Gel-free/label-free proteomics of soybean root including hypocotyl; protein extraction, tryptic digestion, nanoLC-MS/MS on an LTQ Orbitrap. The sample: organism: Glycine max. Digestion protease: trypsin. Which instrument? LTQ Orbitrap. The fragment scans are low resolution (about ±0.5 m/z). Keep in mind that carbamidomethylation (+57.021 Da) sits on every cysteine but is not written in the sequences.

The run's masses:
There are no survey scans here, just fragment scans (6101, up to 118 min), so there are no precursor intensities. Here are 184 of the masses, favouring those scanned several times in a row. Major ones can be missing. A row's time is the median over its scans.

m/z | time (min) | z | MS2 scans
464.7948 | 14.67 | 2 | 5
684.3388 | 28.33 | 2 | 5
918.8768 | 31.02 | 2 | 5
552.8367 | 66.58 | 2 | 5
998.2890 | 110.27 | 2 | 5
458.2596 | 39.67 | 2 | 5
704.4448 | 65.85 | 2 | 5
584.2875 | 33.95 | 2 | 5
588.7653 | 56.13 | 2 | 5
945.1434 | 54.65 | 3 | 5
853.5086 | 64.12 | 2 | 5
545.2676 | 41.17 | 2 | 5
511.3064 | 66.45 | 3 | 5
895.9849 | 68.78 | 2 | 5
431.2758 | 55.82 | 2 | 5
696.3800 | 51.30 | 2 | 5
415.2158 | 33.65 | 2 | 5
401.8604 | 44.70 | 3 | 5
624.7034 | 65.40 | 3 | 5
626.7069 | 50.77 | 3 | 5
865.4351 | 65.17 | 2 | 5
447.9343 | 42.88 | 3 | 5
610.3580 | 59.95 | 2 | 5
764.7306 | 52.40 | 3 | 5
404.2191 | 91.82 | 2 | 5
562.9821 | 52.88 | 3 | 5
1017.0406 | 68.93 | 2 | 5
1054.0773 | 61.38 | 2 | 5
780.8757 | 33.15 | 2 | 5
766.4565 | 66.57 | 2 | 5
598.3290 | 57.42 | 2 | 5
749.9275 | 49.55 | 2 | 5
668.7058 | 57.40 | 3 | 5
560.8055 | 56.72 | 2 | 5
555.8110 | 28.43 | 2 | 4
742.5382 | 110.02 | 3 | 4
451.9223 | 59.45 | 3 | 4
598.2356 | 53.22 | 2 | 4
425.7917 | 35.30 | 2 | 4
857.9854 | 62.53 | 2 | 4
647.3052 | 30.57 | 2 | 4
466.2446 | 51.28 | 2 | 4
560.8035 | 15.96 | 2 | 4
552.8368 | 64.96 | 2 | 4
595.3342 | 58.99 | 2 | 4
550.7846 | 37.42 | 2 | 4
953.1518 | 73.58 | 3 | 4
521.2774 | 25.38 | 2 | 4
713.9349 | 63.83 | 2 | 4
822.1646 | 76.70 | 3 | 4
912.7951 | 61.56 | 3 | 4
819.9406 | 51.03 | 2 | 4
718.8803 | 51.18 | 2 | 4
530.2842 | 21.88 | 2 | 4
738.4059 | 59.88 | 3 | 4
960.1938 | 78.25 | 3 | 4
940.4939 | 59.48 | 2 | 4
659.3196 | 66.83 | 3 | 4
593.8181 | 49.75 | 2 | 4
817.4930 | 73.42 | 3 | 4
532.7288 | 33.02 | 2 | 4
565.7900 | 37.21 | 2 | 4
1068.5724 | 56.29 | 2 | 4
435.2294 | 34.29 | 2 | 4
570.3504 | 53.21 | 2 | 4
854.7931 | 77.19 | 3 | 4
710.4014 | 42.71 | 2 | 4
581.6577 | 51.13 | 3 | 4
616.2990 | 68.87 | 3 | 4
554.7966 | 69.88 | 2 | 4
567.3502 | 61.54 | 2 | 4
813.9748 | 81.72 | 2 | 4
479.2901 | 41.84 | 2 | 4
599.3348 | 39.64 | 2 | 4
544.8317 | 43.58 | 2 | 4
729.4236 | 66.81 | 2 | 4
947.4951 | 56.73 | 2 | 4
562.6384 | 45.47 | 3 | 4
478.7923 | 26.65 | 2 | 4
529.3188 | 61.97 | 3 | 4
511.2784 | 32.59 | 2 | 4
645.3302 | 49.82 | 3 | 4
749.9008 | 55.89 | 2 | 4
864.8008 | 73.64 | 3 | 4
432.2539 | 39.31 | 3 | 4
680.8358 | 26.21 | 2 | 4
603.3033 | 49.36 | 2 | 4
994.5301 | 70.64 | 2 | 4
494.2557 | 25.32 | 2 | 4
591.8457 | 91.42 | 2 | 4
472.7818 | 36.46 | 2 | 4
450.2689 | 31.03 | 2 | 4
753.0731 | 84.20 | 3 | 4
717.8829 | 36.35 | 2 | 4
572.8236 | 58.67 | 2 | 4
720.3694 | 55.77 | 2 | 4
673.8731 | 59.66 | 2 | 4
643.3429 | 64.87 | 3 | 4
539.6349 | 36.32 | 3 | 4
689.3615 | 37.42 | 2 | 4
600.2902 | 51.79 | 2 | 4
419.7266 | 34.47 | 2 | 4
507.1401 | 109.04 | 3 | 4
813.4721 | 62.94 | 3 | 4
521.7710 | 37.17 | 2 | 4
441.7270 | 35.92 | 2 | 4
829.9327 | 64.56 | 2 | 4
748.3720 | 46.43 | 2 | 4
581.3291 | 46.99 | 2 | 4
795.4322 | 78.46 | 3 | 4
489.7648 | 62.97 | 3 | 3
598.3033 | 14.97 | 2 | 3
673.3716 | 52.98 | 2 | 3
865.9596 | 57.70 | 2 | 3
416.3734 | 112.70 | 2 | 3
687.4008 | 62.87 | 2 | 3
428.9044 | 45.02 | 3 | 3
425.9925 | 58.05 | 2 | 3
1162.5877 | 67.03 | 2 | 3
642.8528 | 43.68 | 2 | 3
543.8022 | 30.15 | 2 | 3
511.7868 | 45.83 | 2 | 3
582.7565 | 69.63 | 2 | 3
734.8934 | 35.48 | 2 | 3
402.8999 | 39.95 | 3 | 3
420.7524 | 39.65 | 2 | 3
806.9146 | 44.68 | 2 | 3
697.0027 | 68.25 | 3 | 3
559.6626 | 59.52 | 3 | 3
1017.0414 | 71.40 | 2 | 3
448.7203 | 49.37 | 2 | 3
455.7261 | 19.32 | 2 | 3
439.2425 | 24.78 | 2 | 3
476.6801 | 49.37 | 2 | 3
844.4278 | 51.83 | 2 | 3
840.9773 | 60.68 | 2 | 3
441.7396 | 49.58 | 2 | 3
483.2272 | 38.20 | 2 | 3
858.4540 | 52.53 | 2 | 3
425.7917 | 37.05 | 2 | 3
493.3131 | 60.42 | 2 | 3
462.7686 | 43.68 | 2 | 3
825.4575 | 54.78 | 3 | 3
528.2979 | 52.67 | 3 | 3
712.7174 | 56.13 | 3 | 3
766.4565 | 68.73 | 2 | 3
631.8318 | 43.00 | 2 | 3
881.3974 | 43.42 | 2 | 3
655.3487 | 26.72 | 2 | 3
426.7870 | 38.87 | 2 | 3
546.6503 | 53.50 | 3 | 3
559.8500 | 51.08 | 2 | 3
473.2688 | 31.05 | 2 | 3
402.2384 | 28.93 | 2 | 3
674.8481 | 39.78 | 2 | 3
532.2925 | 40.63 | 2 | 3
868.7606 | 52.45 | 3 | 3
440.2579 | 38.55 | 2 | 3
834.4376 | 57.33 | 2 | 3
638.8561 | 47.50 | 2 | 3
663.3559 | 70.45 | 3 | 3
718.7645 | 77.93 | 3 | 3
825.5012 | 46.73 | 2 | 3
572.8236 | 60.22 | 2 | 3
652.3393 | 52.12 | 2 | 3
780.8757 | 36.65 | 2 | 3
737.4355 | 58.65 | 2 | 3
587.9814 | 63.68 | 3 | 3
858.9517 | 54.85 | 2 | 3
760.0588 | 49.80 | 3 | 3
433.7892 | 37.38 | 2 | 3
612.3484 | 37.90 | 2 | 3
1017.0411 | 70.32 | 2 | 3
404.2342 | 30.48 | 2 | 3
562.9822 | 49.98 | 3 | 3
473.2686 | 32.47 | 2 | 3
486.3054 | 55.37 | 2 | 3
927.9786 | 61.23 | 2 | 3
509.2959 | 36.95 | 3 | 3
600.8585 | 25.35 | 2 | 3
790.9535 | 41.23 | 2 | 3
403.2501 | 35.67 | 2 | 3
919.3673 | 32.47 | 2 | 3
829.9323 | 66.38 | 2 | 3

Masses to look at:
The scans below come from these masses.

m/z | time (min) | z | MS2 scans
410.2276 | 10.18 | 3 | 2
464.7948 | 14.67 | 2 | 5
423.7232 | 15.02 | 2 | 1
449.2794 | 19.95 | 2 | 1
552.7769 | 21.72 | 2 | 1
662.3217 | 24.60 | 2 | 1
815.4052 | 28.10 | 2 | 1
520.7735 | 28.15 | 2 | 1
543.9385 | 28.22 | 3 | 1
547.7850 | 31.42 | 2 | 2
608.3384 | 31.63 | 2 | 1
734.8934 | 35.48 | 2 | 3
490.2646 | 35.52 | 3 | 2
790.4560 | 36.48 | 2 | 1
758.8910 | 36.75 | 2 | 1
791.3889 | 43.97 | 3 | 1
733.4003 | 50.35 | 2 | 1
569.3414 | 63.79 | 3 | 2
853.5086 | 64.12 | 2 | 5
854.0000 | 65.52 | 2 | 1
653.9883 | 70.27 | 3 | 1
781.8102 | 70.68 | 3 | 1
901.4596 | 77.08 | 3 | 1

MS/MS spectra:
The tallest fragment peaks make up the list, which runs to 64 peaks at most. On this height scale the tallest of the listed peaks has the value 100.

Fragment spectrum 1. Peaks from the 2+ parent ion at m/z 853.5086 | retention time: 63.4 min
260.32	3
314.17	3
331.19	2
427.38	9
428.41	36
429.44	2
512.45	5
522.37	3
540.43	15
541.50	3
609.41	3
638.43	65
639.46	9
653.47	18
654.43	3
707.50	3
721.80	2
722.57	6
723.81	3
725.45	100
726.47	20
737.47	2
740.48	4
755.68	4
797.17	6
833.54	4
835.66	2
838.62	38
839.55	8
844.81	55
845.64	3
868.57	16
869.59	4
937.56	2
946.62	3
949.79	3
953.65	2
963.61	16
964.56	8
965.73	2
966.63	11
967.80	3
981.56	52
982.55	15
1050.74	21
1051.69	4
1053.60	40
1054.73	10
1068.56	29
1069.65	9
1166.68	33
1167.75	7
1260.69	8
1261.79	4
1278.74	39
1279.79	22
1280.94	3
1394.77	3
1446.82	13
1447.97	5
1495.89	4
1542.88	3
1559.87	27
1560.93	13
Fragment matches: {"y(2)": 260.32, "y(3)-NH3": 314.17, "y(3)": 331.19, "b(4)": 427.38, "y(4)": 428.41, "y(4) 13C": 429.44, "a(5)": 512.45, "b(5)-H2O": 522.37, "b(5)": 540.43, "y(6)": 638.43, "y(6) 13C": 639.46, "b(6)": 653.47, "b(6) 13C": 654.43, "y(7)-H2O": 707.50, "b(7)-H2O": 722.57, "y(7)": 725.45, "y(7) 13C": 726.47, "b(7)": 740.48, "y(15) 2+": 797.17, "y(8)": 838.62, "y(8) 13C": 839.55, "p-H2O 2+": 844.81, "b(8)": 868.57, "b(8) 13C": 869.59, "a(9)": 953.65, "b(9)-H2O": 963.61, "y(9)": 966.63, "y(9) 13C": 967.80, "b(9)": 981.56, "b(9) 13C": 982.55, "y(10)": 1053.60, "y(10) 13C": 1054.73, "b(10)": 1068.56, "b(10) 13C": 1069.65, "y(11)": 1166.68, "y(11) 13C": 1167.75, "b(12)-H2O": 1260.69, "b(12)": 1278.74, "y(12)": 1279.79, "y(12) 13C": 1280.94, "y(13)": 1394.77, "b(14)": 1446.82, "b(14) 13C": 1447.97, "y(14)": 1495.89, "b(15)-NH3": 1542.88, "b(15)": 1559.87, "b(15) 13C": 1560.93}
Matches:
* LPTDILSQISPLPALK | 0.99

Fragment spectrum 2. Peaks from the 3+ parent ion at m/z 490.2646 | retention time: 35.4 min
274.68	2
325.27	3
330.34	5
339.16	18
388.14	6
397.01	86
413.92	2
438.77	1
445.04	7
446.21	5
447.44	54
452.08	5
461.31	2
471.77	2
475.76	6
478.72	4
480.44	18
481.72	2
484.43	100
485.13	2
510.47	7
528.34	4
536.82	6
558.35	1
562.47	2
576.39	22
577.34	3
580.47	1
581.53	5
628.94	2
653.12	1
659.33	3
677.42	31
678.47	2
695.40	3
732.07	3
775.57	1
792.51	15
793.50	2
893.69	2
Fragment matches: {"b(6)-H2O 2+": 330.34, "b(6) 2+ or y(6)-H2O 2+": 339.16, "y(7) 2+": 397.01, "b(8) 2+": 445.04, "y(8) 2+": 447.44, "b(9) 2+": 480.44, "p-H2O 3+": 484.43, "y(4)": 510.47, "b(10) 2+": 536.82, "b(5)": 576.39, "b(5) 13C": 577.34, "y(5)": 581.53, "b(6) or y(12) 2+": 677.42, "y(6)": 695.40, "y(7)": 792.51, "y(7) 13C": 793.50}
Matches:
* DPHLITPNALSYK | 0.99

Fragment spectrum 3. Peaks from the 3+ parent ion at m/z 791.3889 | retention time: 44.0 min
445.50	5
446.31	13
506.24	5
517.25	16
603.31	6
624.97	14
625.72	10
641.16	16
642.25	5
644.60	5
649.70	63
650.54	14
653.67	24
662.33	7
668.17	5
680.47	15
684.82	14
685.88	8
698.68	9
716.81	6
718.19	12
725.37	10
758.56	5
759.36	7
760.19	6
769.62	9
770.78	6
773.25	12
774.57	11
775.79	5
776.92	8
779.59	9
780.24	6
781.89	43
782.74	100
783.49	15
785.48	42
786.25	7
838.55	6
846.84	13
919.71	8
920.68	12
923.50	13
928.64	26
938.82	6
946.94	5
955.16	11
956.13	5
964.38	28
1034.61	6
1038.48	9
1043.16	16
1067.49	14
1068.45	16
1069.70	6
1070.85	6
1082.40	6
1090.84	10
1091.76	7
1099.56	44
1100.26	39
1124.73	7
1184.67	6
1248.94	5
Fragment matches: {"y(4)": 446.31, "y(5)": 517.25, "y(11) 2+": 624.97, "y(12) 2+": 653.67, "y(6)": 680.47, "y(13) 2+": 718.19, "b(12) 2+": 725.37, "b(13) 2+": 782.74, "p-H2O 3+": 785.48, "y(8)": 923.50, "b(15) 2+": 928.64, "b(16)-H2O 2+": 955.16, "b(16) 2+": 964.38, "y(9)": 1038.48, "b(18) 2+": 1043.16, "b(8)": 1067.49, "b(19) 2+": 1099.56, "b(9)": 1124.73}
Matches:
* YRVENLYEGPLDDQYASAIR | 0.99

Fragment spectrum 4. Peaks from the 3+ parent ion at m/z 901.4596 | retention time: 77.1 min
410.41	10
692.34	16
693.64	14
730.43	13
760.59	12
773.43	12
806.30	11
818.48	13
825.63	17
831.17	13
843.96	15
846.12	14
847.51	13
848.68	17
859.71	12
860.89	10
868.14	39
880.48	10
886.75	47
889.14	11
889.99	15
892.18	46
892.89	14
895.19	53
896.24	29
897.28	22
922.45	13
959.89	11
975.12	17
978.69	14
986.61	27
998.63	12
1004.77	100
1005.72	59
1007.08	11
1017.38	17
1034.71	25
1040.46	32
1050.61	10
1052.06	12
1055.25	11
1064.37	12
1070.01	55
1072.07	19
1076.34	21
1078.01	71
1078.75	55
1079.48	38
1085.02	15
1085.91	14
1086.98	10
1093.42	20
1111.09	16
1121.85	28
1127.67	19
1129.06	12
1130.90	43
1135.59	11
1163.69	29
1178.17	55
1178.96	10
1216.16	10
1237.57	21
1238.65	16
Fragment matches: none made
Matches: unknown

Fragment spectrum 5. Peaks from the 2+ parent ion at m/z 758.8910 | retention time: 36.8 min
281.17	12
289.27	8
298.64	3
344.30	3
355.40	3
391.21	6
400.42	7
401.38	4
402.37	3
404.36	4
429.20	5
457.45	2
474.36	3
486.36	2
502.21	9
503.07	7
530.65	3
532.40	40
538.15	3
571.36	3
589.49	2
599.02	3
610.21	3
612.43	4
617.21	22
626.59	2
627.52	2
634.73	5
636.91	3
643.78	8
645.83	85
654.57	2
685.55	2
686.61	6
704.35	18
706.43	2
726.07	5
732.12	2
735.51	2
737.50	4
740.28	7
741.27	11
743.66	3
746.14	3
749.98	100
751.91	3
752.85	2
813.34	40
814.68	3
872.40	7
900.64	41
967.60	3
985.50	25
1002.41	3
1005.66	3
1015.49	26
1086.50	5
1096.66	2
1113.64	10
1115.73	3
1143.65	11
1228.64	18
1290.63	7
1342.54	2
Fragment matches: {"y(2)": 289.27, "y(3)": 404.36, "a(5)": 474.36, "b(5)": 502.21, "y(4)": 532.40, "a(6)": 589.49, "b(6)": 617.21, "y(12) 2+": 645.83, "b(7)": 704.35, "p-H2O 2+": 749.98, "y(7)": 813.34, "b(9)": 872.40, "y(8)": 900.64, "b(10)-H2O": 967.60, "b(10)": 985.50, "y(9)": 1015.49, "y(10)": 1086.50, "b(11)-NH3": 1096.66, "b(11)": 1113.64, "y(11)": 1143.65, "b(12)": 1228.64, "y(12)": 1290.63, "b(13)": 1342.54}
Matches:
* LIFGADSPAIQDNR | 0.99

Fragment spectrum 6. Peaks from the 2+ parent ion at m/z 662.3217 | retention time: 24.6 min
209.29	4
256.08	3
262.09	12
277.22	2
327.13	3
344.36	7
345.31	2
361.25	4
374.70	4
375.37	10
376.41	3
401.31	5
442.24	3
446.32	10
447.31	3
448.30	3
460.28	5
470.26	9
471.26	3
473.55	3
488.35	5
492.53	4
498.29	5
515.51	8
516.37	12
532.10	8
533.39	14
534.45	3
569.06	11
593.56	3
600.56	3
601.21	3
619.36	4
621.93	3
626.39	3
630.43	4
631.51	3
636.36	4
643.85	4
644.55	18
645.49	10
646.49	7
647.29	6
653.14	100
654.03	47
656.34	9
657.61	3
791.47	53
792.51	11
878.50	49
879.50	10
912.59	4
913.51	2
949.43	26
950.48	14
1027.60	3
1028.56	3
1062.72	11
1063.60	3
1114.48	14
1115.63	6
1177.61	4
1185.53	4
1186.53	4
Fragment matches: {"b(2)": 262.09, "b(3)": 375.37, "b(3) 13C": 376.41, "b(4)": 446.32, "b(4) 13C": 447.31, "b(5)-H2O": 515.51, "b(5)-NH3": 516.37, "b(5)": 533.39, "b(5) 13C": 534.45, "b(6)": 630.43, "p-H2O 2+": 653.14, "y(7)": 791.47, "y(7) 13C": 792.51, "y(8)": 878.50, "y(8) 13C": 879.50, "y(9)": 949.43, "y(9) 13C": 950.48, "y(10)": 1062.72, "y(10) 13C": 1063.60, "b(11)": 1177.61}
Matches:
* FNIASPTTGCQK | 0.99

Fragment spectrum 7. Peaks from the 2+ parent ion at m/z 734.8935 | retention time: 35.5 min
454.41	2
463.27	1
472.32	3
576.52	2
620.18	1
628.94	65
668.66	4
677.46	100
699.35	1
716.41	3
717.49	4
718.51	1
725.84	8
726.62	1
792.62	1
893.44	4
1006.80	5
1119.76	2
Fragment matches: {"b(5)": 576.52, "y(11) 2+": 628.94, "y(12)-H2O 2+": 668.66, "b(6)": 677.46, "y(8)": 893.44, "y(9)": 1006.80, "y(10)": 1119.76}
Matches:
* DPHLITPNALSYK | 0.90

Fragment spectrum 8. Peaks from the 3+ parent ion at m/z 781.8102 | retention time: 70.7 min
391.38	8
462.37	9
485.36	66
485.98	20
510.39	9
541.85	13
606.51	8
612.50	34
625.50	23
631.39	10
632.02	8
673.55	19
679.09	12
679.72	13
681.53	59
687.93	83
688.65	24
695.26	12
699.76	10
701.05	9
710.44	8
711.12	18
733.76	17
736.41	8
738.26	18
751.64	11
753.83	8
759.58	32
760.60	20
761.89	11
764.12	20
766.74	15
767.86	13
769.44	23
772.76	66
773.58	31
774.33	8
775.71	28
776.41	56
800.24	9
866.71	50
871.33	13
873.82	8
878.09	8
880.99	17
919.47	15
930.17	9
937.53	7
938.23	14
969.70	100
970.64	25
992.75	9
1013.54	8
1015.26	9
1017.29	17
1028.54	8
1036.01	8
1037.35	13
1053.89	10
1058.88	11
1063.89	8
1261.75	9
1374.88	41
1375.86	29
Fragment matches: {"y(9) 2+": 485.36, "b(10) 2+": 510.39, "y(11) 2+": 606.51, "y(6)": 612.50, "b(12) 2+": 631.39, "b(13)-H2O 2+": 679.09, "b(13) 2+": 687.93, "b(14) 2+": 736.41, "y(7)": 759.58, "y(7) 13C": 760.60, "y(14) 2+": 775.71, "b(16) 2+": 866.71, "y(16) 2+": 880.99, "y(17) 2+": 937.53, "y(9)": 969.70, "y(9) 13C": 970.64, "b(12)": 1261.75, "b(13)": 1374.88, "b(13) 13C": 1375.86}
Matches:
* LVTVGLPNKPLELPIFPLVAGR | 0.99

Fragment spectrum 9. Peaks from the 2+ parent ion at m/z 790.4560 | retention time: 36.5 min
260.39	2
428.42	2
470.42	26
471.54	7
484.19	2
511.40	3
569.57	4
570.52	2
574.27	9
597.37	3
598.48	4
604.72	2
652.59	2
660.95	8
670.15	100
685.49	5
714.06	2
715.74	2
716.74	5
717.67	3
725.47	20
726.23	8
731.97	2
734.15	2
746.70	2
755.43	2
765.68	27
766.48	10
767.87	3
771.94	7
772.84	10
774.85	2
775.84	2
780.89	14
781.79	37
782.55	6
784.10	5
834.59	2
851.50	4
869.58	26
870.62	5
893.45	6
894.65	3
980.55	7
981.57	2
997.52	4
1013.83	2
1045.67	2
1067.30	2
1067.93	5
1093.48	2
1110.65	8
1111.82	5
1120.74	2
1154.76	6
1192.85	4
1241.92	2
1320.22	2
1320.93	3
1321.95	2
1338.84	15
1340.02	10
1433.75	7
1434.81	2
Fragment matches: {"y(2)": 260.39, "y(4)": 470.42, "y(4) 13C": 471.54, "y(5)": 569.57, "y(5) 13C": 570.52, "y(13) 2+": 670.15, "y(7)": 765.68, "p-H2O 2+": 781.79, "y(9)": 980.55, "y(9) 13C": 981.57, "b(11)-NH3": 1093.48, "b(11)": 1110.65, "b(11) 13C": 1111.82, "y(11)": 1154.76, "y(12)": 1241.92, "y(13)": 1338.84, "y(13) 13C": 1340.02, "b(14)": 1433.75, "b(14) 13C": 1434.81}
Matches:
* (+42.01)-AQPSSSSKPVVPLLK | 0.99

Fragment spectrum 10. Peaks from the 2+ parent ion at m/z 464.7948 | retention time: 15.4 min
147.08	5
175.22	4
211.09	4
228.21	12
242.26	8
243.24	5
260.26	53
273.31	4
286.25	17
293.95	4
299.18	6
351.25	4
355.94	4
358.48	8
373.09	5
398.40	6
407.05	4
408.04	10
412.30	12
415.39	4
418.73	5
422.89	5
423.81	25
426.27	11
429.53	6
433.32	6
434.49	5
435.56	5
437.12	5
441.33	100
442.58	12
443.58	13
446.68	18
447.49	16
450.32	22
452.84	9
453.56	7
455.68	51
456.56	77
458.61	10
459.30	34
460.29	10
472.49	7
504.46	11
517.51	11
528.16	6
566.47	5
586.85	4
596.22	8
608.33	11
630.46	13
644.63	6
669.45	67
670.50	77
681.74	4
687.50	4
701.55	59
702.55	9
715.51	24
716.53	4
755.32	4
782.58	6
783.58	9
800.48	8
Fragment matches: {"y(1)": 147.08, "b(2)-NH3": 211.09, "b(2)": 228.21, "y(2)-H2O": 242.26, "y(2)": 260.26, "y(7) 2+": 408.04, "p-H2O 2+": 455.68, "y(4)": 472.49, "b(6)": 669.45, "y(6)": 701.55, "y(6) 13C": 702.55, "b(7)": 782.58}
Matches:
* NLQTVILK | 0.60
* KGILQELK | 0.15
* another sequence or form | 0.25

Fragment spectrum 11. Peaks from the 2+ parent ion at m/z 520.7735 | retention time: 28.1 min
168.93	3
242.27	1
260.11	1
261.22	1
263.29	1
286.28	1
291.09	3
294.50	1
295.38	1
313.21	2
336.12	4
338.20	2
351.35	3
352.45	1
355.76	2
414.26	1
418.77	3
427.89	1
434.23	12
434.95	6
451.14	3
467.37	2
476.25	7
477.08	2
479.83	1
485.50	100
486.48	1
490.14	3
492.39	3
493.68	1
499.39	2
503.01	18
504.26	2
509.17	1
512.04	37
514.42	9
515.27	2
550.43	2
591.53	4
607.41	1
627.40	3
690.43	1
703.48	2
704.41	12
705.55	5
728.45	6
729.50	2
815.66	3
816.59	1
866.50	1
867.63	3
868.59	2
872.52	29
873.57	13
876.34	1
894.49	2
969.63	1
Fragment matches: {"y(3)": 351.35, "y(9) 2+": 485.50, "p-H2O 2+": 512.04, "y(4)": 514.42, "y(4) 13C": 515.27, "y(5)": 627.40, "y(6)": 728.45, "y(7)": 815.66, "y(7) 13C": 816.59, "y(8)": 872.52, "y(8) 13C": 873.57, "b(9)": 894.49}
Matches:
* APGSTLYGFK | 0.99

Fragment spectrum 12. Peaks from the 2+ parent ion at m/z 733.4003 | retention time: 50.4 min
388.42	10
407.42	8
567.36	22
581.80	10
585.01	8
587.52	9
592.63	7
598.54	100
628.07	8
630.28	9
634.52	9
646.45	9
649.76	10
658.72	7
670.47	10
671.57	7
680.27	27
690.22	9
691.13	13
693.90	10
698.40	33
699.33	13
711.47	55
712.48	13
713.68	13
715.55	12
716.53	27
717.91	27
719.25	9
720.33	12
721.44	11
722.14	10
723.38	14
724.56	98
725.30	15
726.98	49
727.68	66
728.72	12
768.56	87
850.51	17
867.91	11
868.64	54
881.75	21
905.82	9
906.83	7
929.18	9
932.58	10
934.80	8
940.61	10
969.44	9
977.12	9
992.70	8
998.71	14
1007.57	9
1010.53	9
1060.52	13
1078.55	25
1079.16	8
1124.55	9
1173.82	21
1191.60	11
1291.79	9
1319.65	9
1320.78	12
Fragment matches: {"y(3)": 388.42, "b(4)-H2O": 567.36, "y(10) 2+": 587.52, "y(5)": 598.54, "a(5)": 670.47, "b(5)-H2O": 680.27, "b(5)": 698.40, "b(5) 13C": 699.33, "y(6)": 711.47, "y(6) 13C": 712.48, "p-H2O 2+": 724.56, "y(7)": 768.56, "b(7)-H2O": 850.51, "b(7)": 868.64, "y(8)": 881.75, "y(9)-H2O": 992.70, "y(9)": 1010.53, "b(9)": 1078.55, "y(10)": 1173.82, "b(10)": 1191.60, "b(11)": 1319.65}
Matches:
* EYYELGLPIIQK | 0.99

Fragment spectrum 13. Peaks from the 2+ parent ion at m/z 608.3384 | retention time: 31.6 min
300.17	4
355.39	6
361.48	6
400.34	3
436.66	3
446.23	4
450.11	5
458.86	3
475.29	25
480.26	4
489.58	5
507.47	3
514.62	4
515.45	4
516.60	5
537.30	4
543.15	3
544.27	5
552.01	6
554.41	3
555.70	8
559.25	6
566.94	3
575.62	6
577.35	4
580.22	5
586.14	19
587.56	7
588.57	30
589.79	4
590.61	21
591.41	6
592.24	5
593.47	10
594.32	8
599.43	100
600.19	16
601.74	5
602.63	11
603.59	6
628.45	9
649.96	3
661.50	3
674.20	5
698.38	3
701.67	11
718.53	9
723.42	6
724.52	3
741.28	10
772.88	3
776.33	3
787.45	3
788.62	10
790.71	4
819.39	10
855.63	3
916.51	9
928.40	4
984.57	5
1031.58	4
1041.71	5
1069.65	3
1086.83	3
Fragment matches: {"b(3)": 300.17, "y(3)": 361.48, "a(4)": 400.34, "y(4)": 475.29, "y(5)": 588.57, "p-H2O 2+": 599.43, "b(6)": 628.45, "y(6)": 701.67, "y(7)": 788.62, "b(8)": 855.63, "y(8)": 916.51, "b(10)": 1041.71}
Matches:
* IGEQSLINSVR | 0.99

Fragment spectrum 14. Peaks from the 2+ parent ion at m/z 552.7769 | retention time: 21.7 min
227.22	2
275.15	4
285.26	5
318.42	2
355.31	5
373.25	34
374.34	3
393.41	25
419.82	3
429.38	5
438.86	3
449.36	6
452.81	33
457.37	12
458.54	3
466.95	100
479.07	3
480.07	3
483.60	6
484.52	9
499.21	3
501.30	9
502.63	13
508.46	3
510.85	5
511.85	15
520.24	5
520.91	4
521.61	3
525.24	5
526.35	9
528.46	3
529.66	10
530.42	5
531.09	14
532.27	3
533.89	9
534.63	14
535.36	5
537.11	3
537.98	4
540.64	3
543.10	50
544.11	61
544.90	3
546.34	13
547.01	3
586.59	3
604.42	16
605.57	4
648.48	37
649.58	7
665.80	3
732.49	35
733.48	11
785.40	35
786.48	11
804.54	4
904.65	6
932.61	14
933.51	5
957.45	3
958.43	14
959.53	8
Fragment matches: {"y(3)-H2O": 355.31, "y(3)": 373.25, "y(3) 13C": 374.34, "y(6) 2+": 393.41, "a(4)": 429.38, "b(4)": 457.37, "b(4) 13C": 458.54, "y(7) 2+": 466.95, "y(4)": 501.30, "y(8) 2+": 502.63, "p-H2O 2+": 544.11, "b(5)": 604.42, "b(5) 13C": 605.57, "y(5)": 648.48, "y(5) 13C": 649.58, "b(6)": 732.49, "b(6) 13C": 733.48, "y(6)": 785.40, "y(6) 13C": 786.48, "y(7)": 932.61, "y(7) 13C": 933.51, "b(8)": 958.43, "b(8) 13C": 959.53}
Matches:
* TAFHFQPEK | 0.99

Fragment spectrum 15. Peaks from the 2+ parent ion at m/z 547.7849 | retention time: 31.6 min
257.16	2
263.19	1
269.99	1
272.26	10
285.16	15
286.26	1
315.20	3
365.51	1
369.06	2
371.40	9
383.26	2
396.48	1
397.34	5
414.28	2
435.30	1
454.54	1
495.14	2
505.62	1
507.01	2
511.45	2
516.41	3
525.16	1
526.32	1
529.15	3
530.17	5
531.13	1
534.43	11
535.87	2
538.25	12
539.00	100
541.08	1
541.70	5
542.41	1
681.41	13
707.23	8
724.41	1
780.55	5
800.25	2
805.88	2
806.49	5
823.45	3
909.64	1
Fragment matches: {"y(2)": 272.26, "b(3)": 315.20, "y(3)": 371.40, "b(4)-NH3": 397.34, "b(4)": 414.28, "y(4)-H2O": 516.41, "y(4)": 534.43, "p-H2O 2+": 539.00, "y(5)": 681.41, "b(6)-NH3": 707.23, "b(6)": 724.41, "y(6)": 780.55, "b(7)-NH3": 806.49, "b(7)": 823.45}
Matches:
* QGEVFYVPR | 0.99

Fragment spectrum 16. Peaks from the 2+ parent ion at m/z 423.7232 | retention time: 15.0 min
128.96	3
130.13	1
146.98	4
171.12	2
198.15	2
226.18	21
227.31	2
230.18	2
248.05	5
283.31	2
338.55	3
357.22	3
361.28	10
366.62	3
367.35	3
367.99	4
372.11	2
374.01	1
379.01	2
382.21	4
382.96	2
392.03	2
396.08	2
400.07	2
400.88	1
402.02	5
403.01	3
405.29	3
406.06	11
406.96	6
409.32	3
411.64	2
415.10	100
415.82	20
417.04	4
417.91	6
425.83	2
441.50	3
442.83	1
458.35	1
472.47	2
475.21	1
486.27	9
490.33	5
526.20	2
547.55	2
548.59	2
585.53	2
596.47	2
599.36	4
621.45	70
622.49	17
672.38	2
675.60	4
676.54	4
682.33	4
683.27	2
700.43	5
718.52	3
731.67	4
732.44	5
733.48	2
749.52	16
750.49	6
Fragment matches: {"a(2)": 198.15, "b(2)": 226.18, "b(3)": 357.22, "y(3)": 361.28, "p-H2O 2+": 415.10, "b(4)": 486.27, "y(4)": 490.33, "b(5)": 599.36, "y(5)": 621.45, "y(5) 13C": 622.49, "b(6)-H2O": 682.33, "b(6)": 700.43, "y(6)-NH3": 732.44, "y(6)-NH3 13C": 733.48, "y(6)": 749.52, "y(6) 13C": 750.49}
Matches:
* PQMEITK | 0.99

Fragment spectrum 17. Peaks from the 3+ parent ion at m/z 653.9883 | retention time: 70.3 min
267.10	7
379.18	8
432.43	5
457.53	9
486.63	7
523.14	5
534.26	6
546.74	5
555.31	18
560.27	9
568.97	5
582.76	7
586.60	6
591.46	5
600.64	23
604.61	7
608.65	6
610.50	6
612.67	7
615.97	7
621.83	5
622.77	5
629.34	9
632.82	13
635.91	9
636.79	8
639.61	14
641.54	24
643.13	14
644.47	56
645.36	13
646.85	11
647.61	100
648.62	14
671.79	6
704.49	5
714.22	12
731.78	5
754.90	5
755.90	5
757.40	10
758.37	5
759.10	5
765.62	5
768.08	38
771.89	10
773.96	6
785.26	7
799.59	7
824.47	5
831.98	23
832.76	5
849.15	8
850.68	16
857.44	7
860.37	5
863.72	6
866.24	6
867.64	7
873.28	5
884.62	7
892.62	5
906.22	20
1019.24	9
Fragment matches: none made
Matches: not identified

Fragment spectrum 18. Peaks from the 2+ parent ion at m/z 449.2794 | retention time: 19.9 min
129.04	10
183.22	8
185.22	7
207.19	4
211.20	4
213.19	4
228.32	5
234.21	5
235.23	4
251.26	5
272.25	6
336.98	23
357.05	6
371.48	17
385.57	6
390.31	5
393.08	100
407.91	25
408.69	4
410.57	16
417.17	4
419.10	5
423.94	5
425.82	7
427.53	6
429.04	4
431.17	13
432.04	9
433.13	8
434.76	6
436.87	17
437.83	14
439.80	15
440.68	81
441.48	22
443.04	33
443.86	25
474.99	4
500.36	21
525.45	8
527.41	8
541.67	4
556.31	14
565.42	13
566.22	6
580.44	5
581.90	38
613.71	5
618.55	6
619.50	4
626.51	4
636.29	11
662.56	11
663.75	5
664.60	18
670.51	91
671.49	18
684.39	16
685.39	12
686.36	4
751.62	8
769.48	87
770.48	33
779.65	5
Fragment matches: {"b(2)-NH3": 211.20, "b(2)": 228.32, "y(2)": 272.25, "y(3)": 371.48, "p-H2O 2+": 440.68, "y(4)": 500.36, "b(5)": 527.41, "b(6)": 626.51, "y(6)": 670.51, "y(6) 13C": 671.49, "y(7)-H2O": 751.62, "y(7)": 769.48, "y(7) 13C": 770.48}
Matches:
* KVGIEVPR | 0.99

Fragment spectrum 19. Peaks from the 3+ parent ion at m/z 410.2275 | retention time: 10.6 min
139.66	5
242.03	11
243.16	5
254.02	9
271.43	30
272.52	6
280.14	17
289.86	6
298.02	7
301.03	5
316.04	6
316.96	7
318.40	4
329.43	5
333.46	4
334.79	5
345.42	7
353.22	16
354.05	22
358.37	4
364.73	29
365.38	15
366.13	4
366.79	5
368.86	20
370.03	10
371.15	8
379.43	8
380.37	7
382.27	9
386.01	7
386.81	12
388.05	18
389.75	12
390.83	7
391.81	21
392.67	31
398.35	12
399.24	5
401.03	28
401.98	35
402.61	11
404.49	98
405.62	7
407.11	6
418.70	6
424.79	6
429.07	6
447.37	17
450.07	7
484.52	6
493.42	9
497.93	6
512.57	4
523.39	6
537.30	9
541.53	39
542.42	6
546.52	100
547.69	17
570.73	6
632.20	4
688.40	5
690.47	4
Fragment matches: {"y(5) 2+": 280.14, "b(7) 2+": 364.73, "y(3)": 388.05, "y(7)-H2O 2+": 391.81, "y(7) 2+": 401.03, "p-H2O 3+": 404.49, "b(4)": 429.07, "y(10)-H2O 2+": 537.30, "b(10) 2+": 541.53, "y(10) 2+": 546.52}
Matches:
* HFGSLEGLIQK | 0.40
* another sequence or form | 0.60

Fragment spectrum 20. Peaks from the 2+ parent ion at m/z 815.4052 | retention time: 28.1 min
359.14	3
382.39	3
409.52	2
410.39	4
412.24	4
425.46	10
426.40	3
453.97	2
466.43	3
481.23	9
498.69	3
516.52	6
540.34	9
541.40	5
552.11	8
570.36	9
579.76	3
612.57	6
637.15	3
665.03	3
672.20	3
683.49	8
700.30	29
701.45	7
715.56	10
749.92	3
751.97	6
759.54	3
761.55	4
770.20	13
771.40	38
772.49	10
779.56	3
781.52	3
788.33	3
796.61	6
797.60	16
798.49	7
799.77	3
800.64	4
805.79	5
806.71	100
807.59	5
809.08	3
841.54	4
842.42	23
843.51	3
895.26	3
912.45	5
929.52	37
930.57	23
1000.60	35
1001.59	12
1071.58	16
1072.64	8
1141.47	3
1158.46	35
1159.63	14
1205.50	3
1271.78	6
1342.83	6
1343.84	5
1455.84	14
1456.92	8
Fragment matches: {"b(4)": 359.14, "y(3)": 425.46, "y(3) 13C": 426.40, "y(4)": 540.34, "b(8)-H2O": 683.49, "y(5)": 700.30, "b(8)": 701.45, "y(14) 2+": 715.56, "y(6)": 771.40, "y(6) 13C": 772.49, "p-H2O 2+": 806.71, "b(10)-H2O": 841.54, "y(7)": 842.42, "y(7) 13C": 843.51, "y(8)": 929.52, "b(11)": 930.57, "y(9)": 1000.60, "y(9) 13C": 1001.59, "y(10)": 1071.58, "y(10) 13C": 1072.64, "y(11)": 1158.46, "y(11) 13C": 1159.63, "b(13)": 1205.50, "y(12)": 1271.78, "b(15)": 1455.84, "b(15) 13C": 1456.92}
Matches:
* LSSALSAASAACDHIR | 0.99

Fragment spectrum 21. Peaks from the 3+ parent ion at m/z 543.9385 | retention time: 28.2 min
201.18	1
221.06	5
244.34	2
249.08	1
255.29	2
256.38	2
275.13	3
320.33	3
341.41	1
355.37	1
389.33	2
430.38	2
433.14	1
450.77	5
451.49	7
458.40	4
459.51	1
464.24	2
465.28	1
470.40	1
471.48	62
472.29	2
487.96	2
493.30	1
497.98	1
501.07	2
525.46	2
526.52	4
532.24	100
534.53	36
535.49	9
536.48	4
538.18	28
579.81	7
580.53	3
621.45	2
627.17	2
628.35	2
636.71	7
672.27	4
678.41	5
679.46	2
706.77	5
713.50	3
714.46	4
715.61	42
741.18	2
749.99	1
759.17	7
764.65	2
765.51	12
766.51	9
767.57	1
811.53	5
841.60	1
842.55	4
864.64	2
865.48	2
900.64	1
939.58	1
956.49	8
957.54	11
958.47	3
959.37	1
Fragment matches: {"b(10) 2+": 430.38, "y(14)-H2O 3+": 471.48, "p-H2O 3+": 538.18, "y(11) 2+": 579.81, "y(14) 2+": 715.61, "y(7)": 842.55}
Matches:
* LSSALSAASAACDHIR | 0.99

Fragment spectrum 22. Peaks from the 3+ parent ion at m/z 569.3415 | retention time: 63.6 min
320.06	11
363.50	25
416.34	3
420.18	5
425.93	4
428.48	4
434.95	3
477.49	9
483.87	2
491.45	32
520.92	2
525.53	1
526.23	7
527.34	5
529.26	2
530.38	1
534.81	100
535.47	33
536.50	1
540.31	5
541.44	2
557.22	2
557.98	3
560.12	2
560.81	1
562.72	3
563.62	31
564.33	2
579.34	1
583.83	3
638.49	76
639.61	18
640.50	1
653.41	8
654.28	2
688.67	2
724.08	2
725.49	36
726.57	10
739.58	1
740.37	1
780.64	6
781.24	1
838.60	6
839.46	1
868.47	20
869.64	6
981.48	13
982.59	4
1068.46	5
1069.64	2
The same neutral mass as scan 1, in a different charge state and at about the same time. Recurring here: that scan's b(5), b(6), b(8), b(9), y(6), y(7) and y(8).
Fragment matches: {"y(6) 2+": 320.06, "y(7) 2+": 363.50, "b(8)-H2O 2+": 425.93, "b(8) 2+": 434.95, "y(9) 2+": 483.87, "b(9) 2+": 491.45, "b(10) 2+": 534.81, "b(5)": 540.31, "p-H2O 3+": 563.62, "y(6)": 638.49, "y(6) 13C": 639.61, "b(6)": 653.41, "b(6) 13C": 654.28, "y(7)": 725.49, "y(7) 13C": 726.57, "b(15) 2+": 780.64, "y(8)": 838.60, "y(8) 13C": 839.46, "b(8)": 868.47, "b(8) 13C": 869.64, "b(9)": 981.48, "b(9) 13C": 982.59}
Matches:
* LPTDILSQISPLPALK | 0.99

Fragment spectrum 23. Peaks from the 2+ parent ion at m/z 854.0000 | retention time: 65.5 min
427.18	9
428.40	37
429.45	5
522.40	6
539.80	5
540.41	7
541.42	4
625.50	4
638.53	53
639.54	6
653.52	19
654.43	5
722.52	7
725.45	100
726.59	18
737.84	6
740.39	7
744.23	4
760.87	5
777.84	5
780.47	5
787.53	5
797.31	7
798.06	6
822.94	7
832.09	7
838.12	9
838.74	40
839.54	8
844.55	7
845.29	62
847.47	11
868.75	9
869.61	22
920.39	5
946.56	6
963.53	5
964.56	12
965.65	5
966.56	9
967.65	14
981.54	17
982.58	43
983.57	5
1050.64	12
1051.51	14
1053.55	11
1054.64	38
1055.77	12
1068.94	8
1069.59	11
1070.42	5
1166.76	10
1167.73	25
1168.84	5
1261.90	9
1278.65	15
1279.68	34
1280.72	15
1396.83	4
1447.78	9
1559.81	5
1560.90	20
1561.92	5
Compared with scan 22, the neutral mass is about 0.98 Da heavier. Recurring here: that scan's b(5), b(6), y(6), y(7) and y(8).
Fragment matches: {"b(4)": 427.18, "y(4)": 428.40, "y(4) 13C": 429.45, "b(5)-H2O": 522.40, "b(5)": 540.41, "a(6)": 625.50, "y(6)": 638.53, "y(6) 13C": 639.54, "b(6)": 653.52, "b(6) 13C": 654.43, "b(7)-H2O": 722.52, "y(7)": 725.45, "y(7) 13C": 726.59, "b(7)": 740.39, "y(8)": 838.74, "p-H2O 2+": 845.29, "b(8)": 869.61, "b(9)-H2O": 964.56, "y(9)": 967.65, "b(9)": 982.58, "b(9) 13C": 983.57, "b(10)-H2O": 1051.51, "y(10)": 1054.64, "y(10) 13C": 1055.77, "b(10)": 1069.59, "b(10) 13C": 1070.42, "b(11)": 1166.76, "y(11)": 1167.73, "y(11) 13C": 1168.84, "b(12)-H2O": 1261.90, "b(12)": 1279.68, "b(14)": 1447.78, "b(15)": 1560.90, "b(15) 13C": 1561.92}
Matches:
* LPTDILSQ(+0.98)ISPLPALK | 0.98

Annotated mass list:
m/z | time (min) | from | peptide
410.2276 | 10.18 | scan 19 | HFGSLEGLIQK (only a guess)
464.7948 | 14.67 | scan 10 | NLQTVILK (uncertain)
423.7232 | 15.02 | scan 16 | PQMEITK
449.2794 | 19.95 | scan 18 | KVGIEVPR
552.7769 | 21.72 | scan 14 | TAFHFQPEK
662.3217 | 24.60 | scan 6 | FNIASPTTGCQK
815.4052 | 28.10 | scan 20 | LSSALSAASAACDHIR
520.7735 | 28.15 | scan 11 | APGSTLYGFK
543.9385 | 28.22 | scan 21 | LSSALSAASAACDHIR
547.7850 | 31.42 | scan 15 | QGEVFYVPR
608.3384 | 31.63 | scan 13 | IGEQSLINSVR
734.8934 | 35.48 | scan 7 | DPHLITPNALSYK
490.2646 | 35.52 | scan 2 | DPHLITPNALSYK
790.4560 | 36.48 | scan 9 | (+42.01)-AQPSSSSKPVVPLLK
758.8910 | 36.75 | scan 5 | LIFGADSPAIQDNR
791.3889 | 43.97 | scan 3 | YRVENLYEGPLDDQYASAIR
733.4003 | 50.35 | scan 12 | EYYELGLPIIQK
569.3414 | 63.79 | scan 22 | LPTDILSQISPLPALK
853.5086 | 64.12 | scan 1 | LPTDILSQISPLPALK
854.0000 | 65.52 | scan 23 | LPTDILSQ(+0.98)ISPLPALK
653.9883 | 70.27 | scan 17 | unknown
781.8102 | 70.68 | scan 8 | LVTVGLPNKPLELPIFPLVAGR
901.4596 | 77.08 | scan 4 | unknown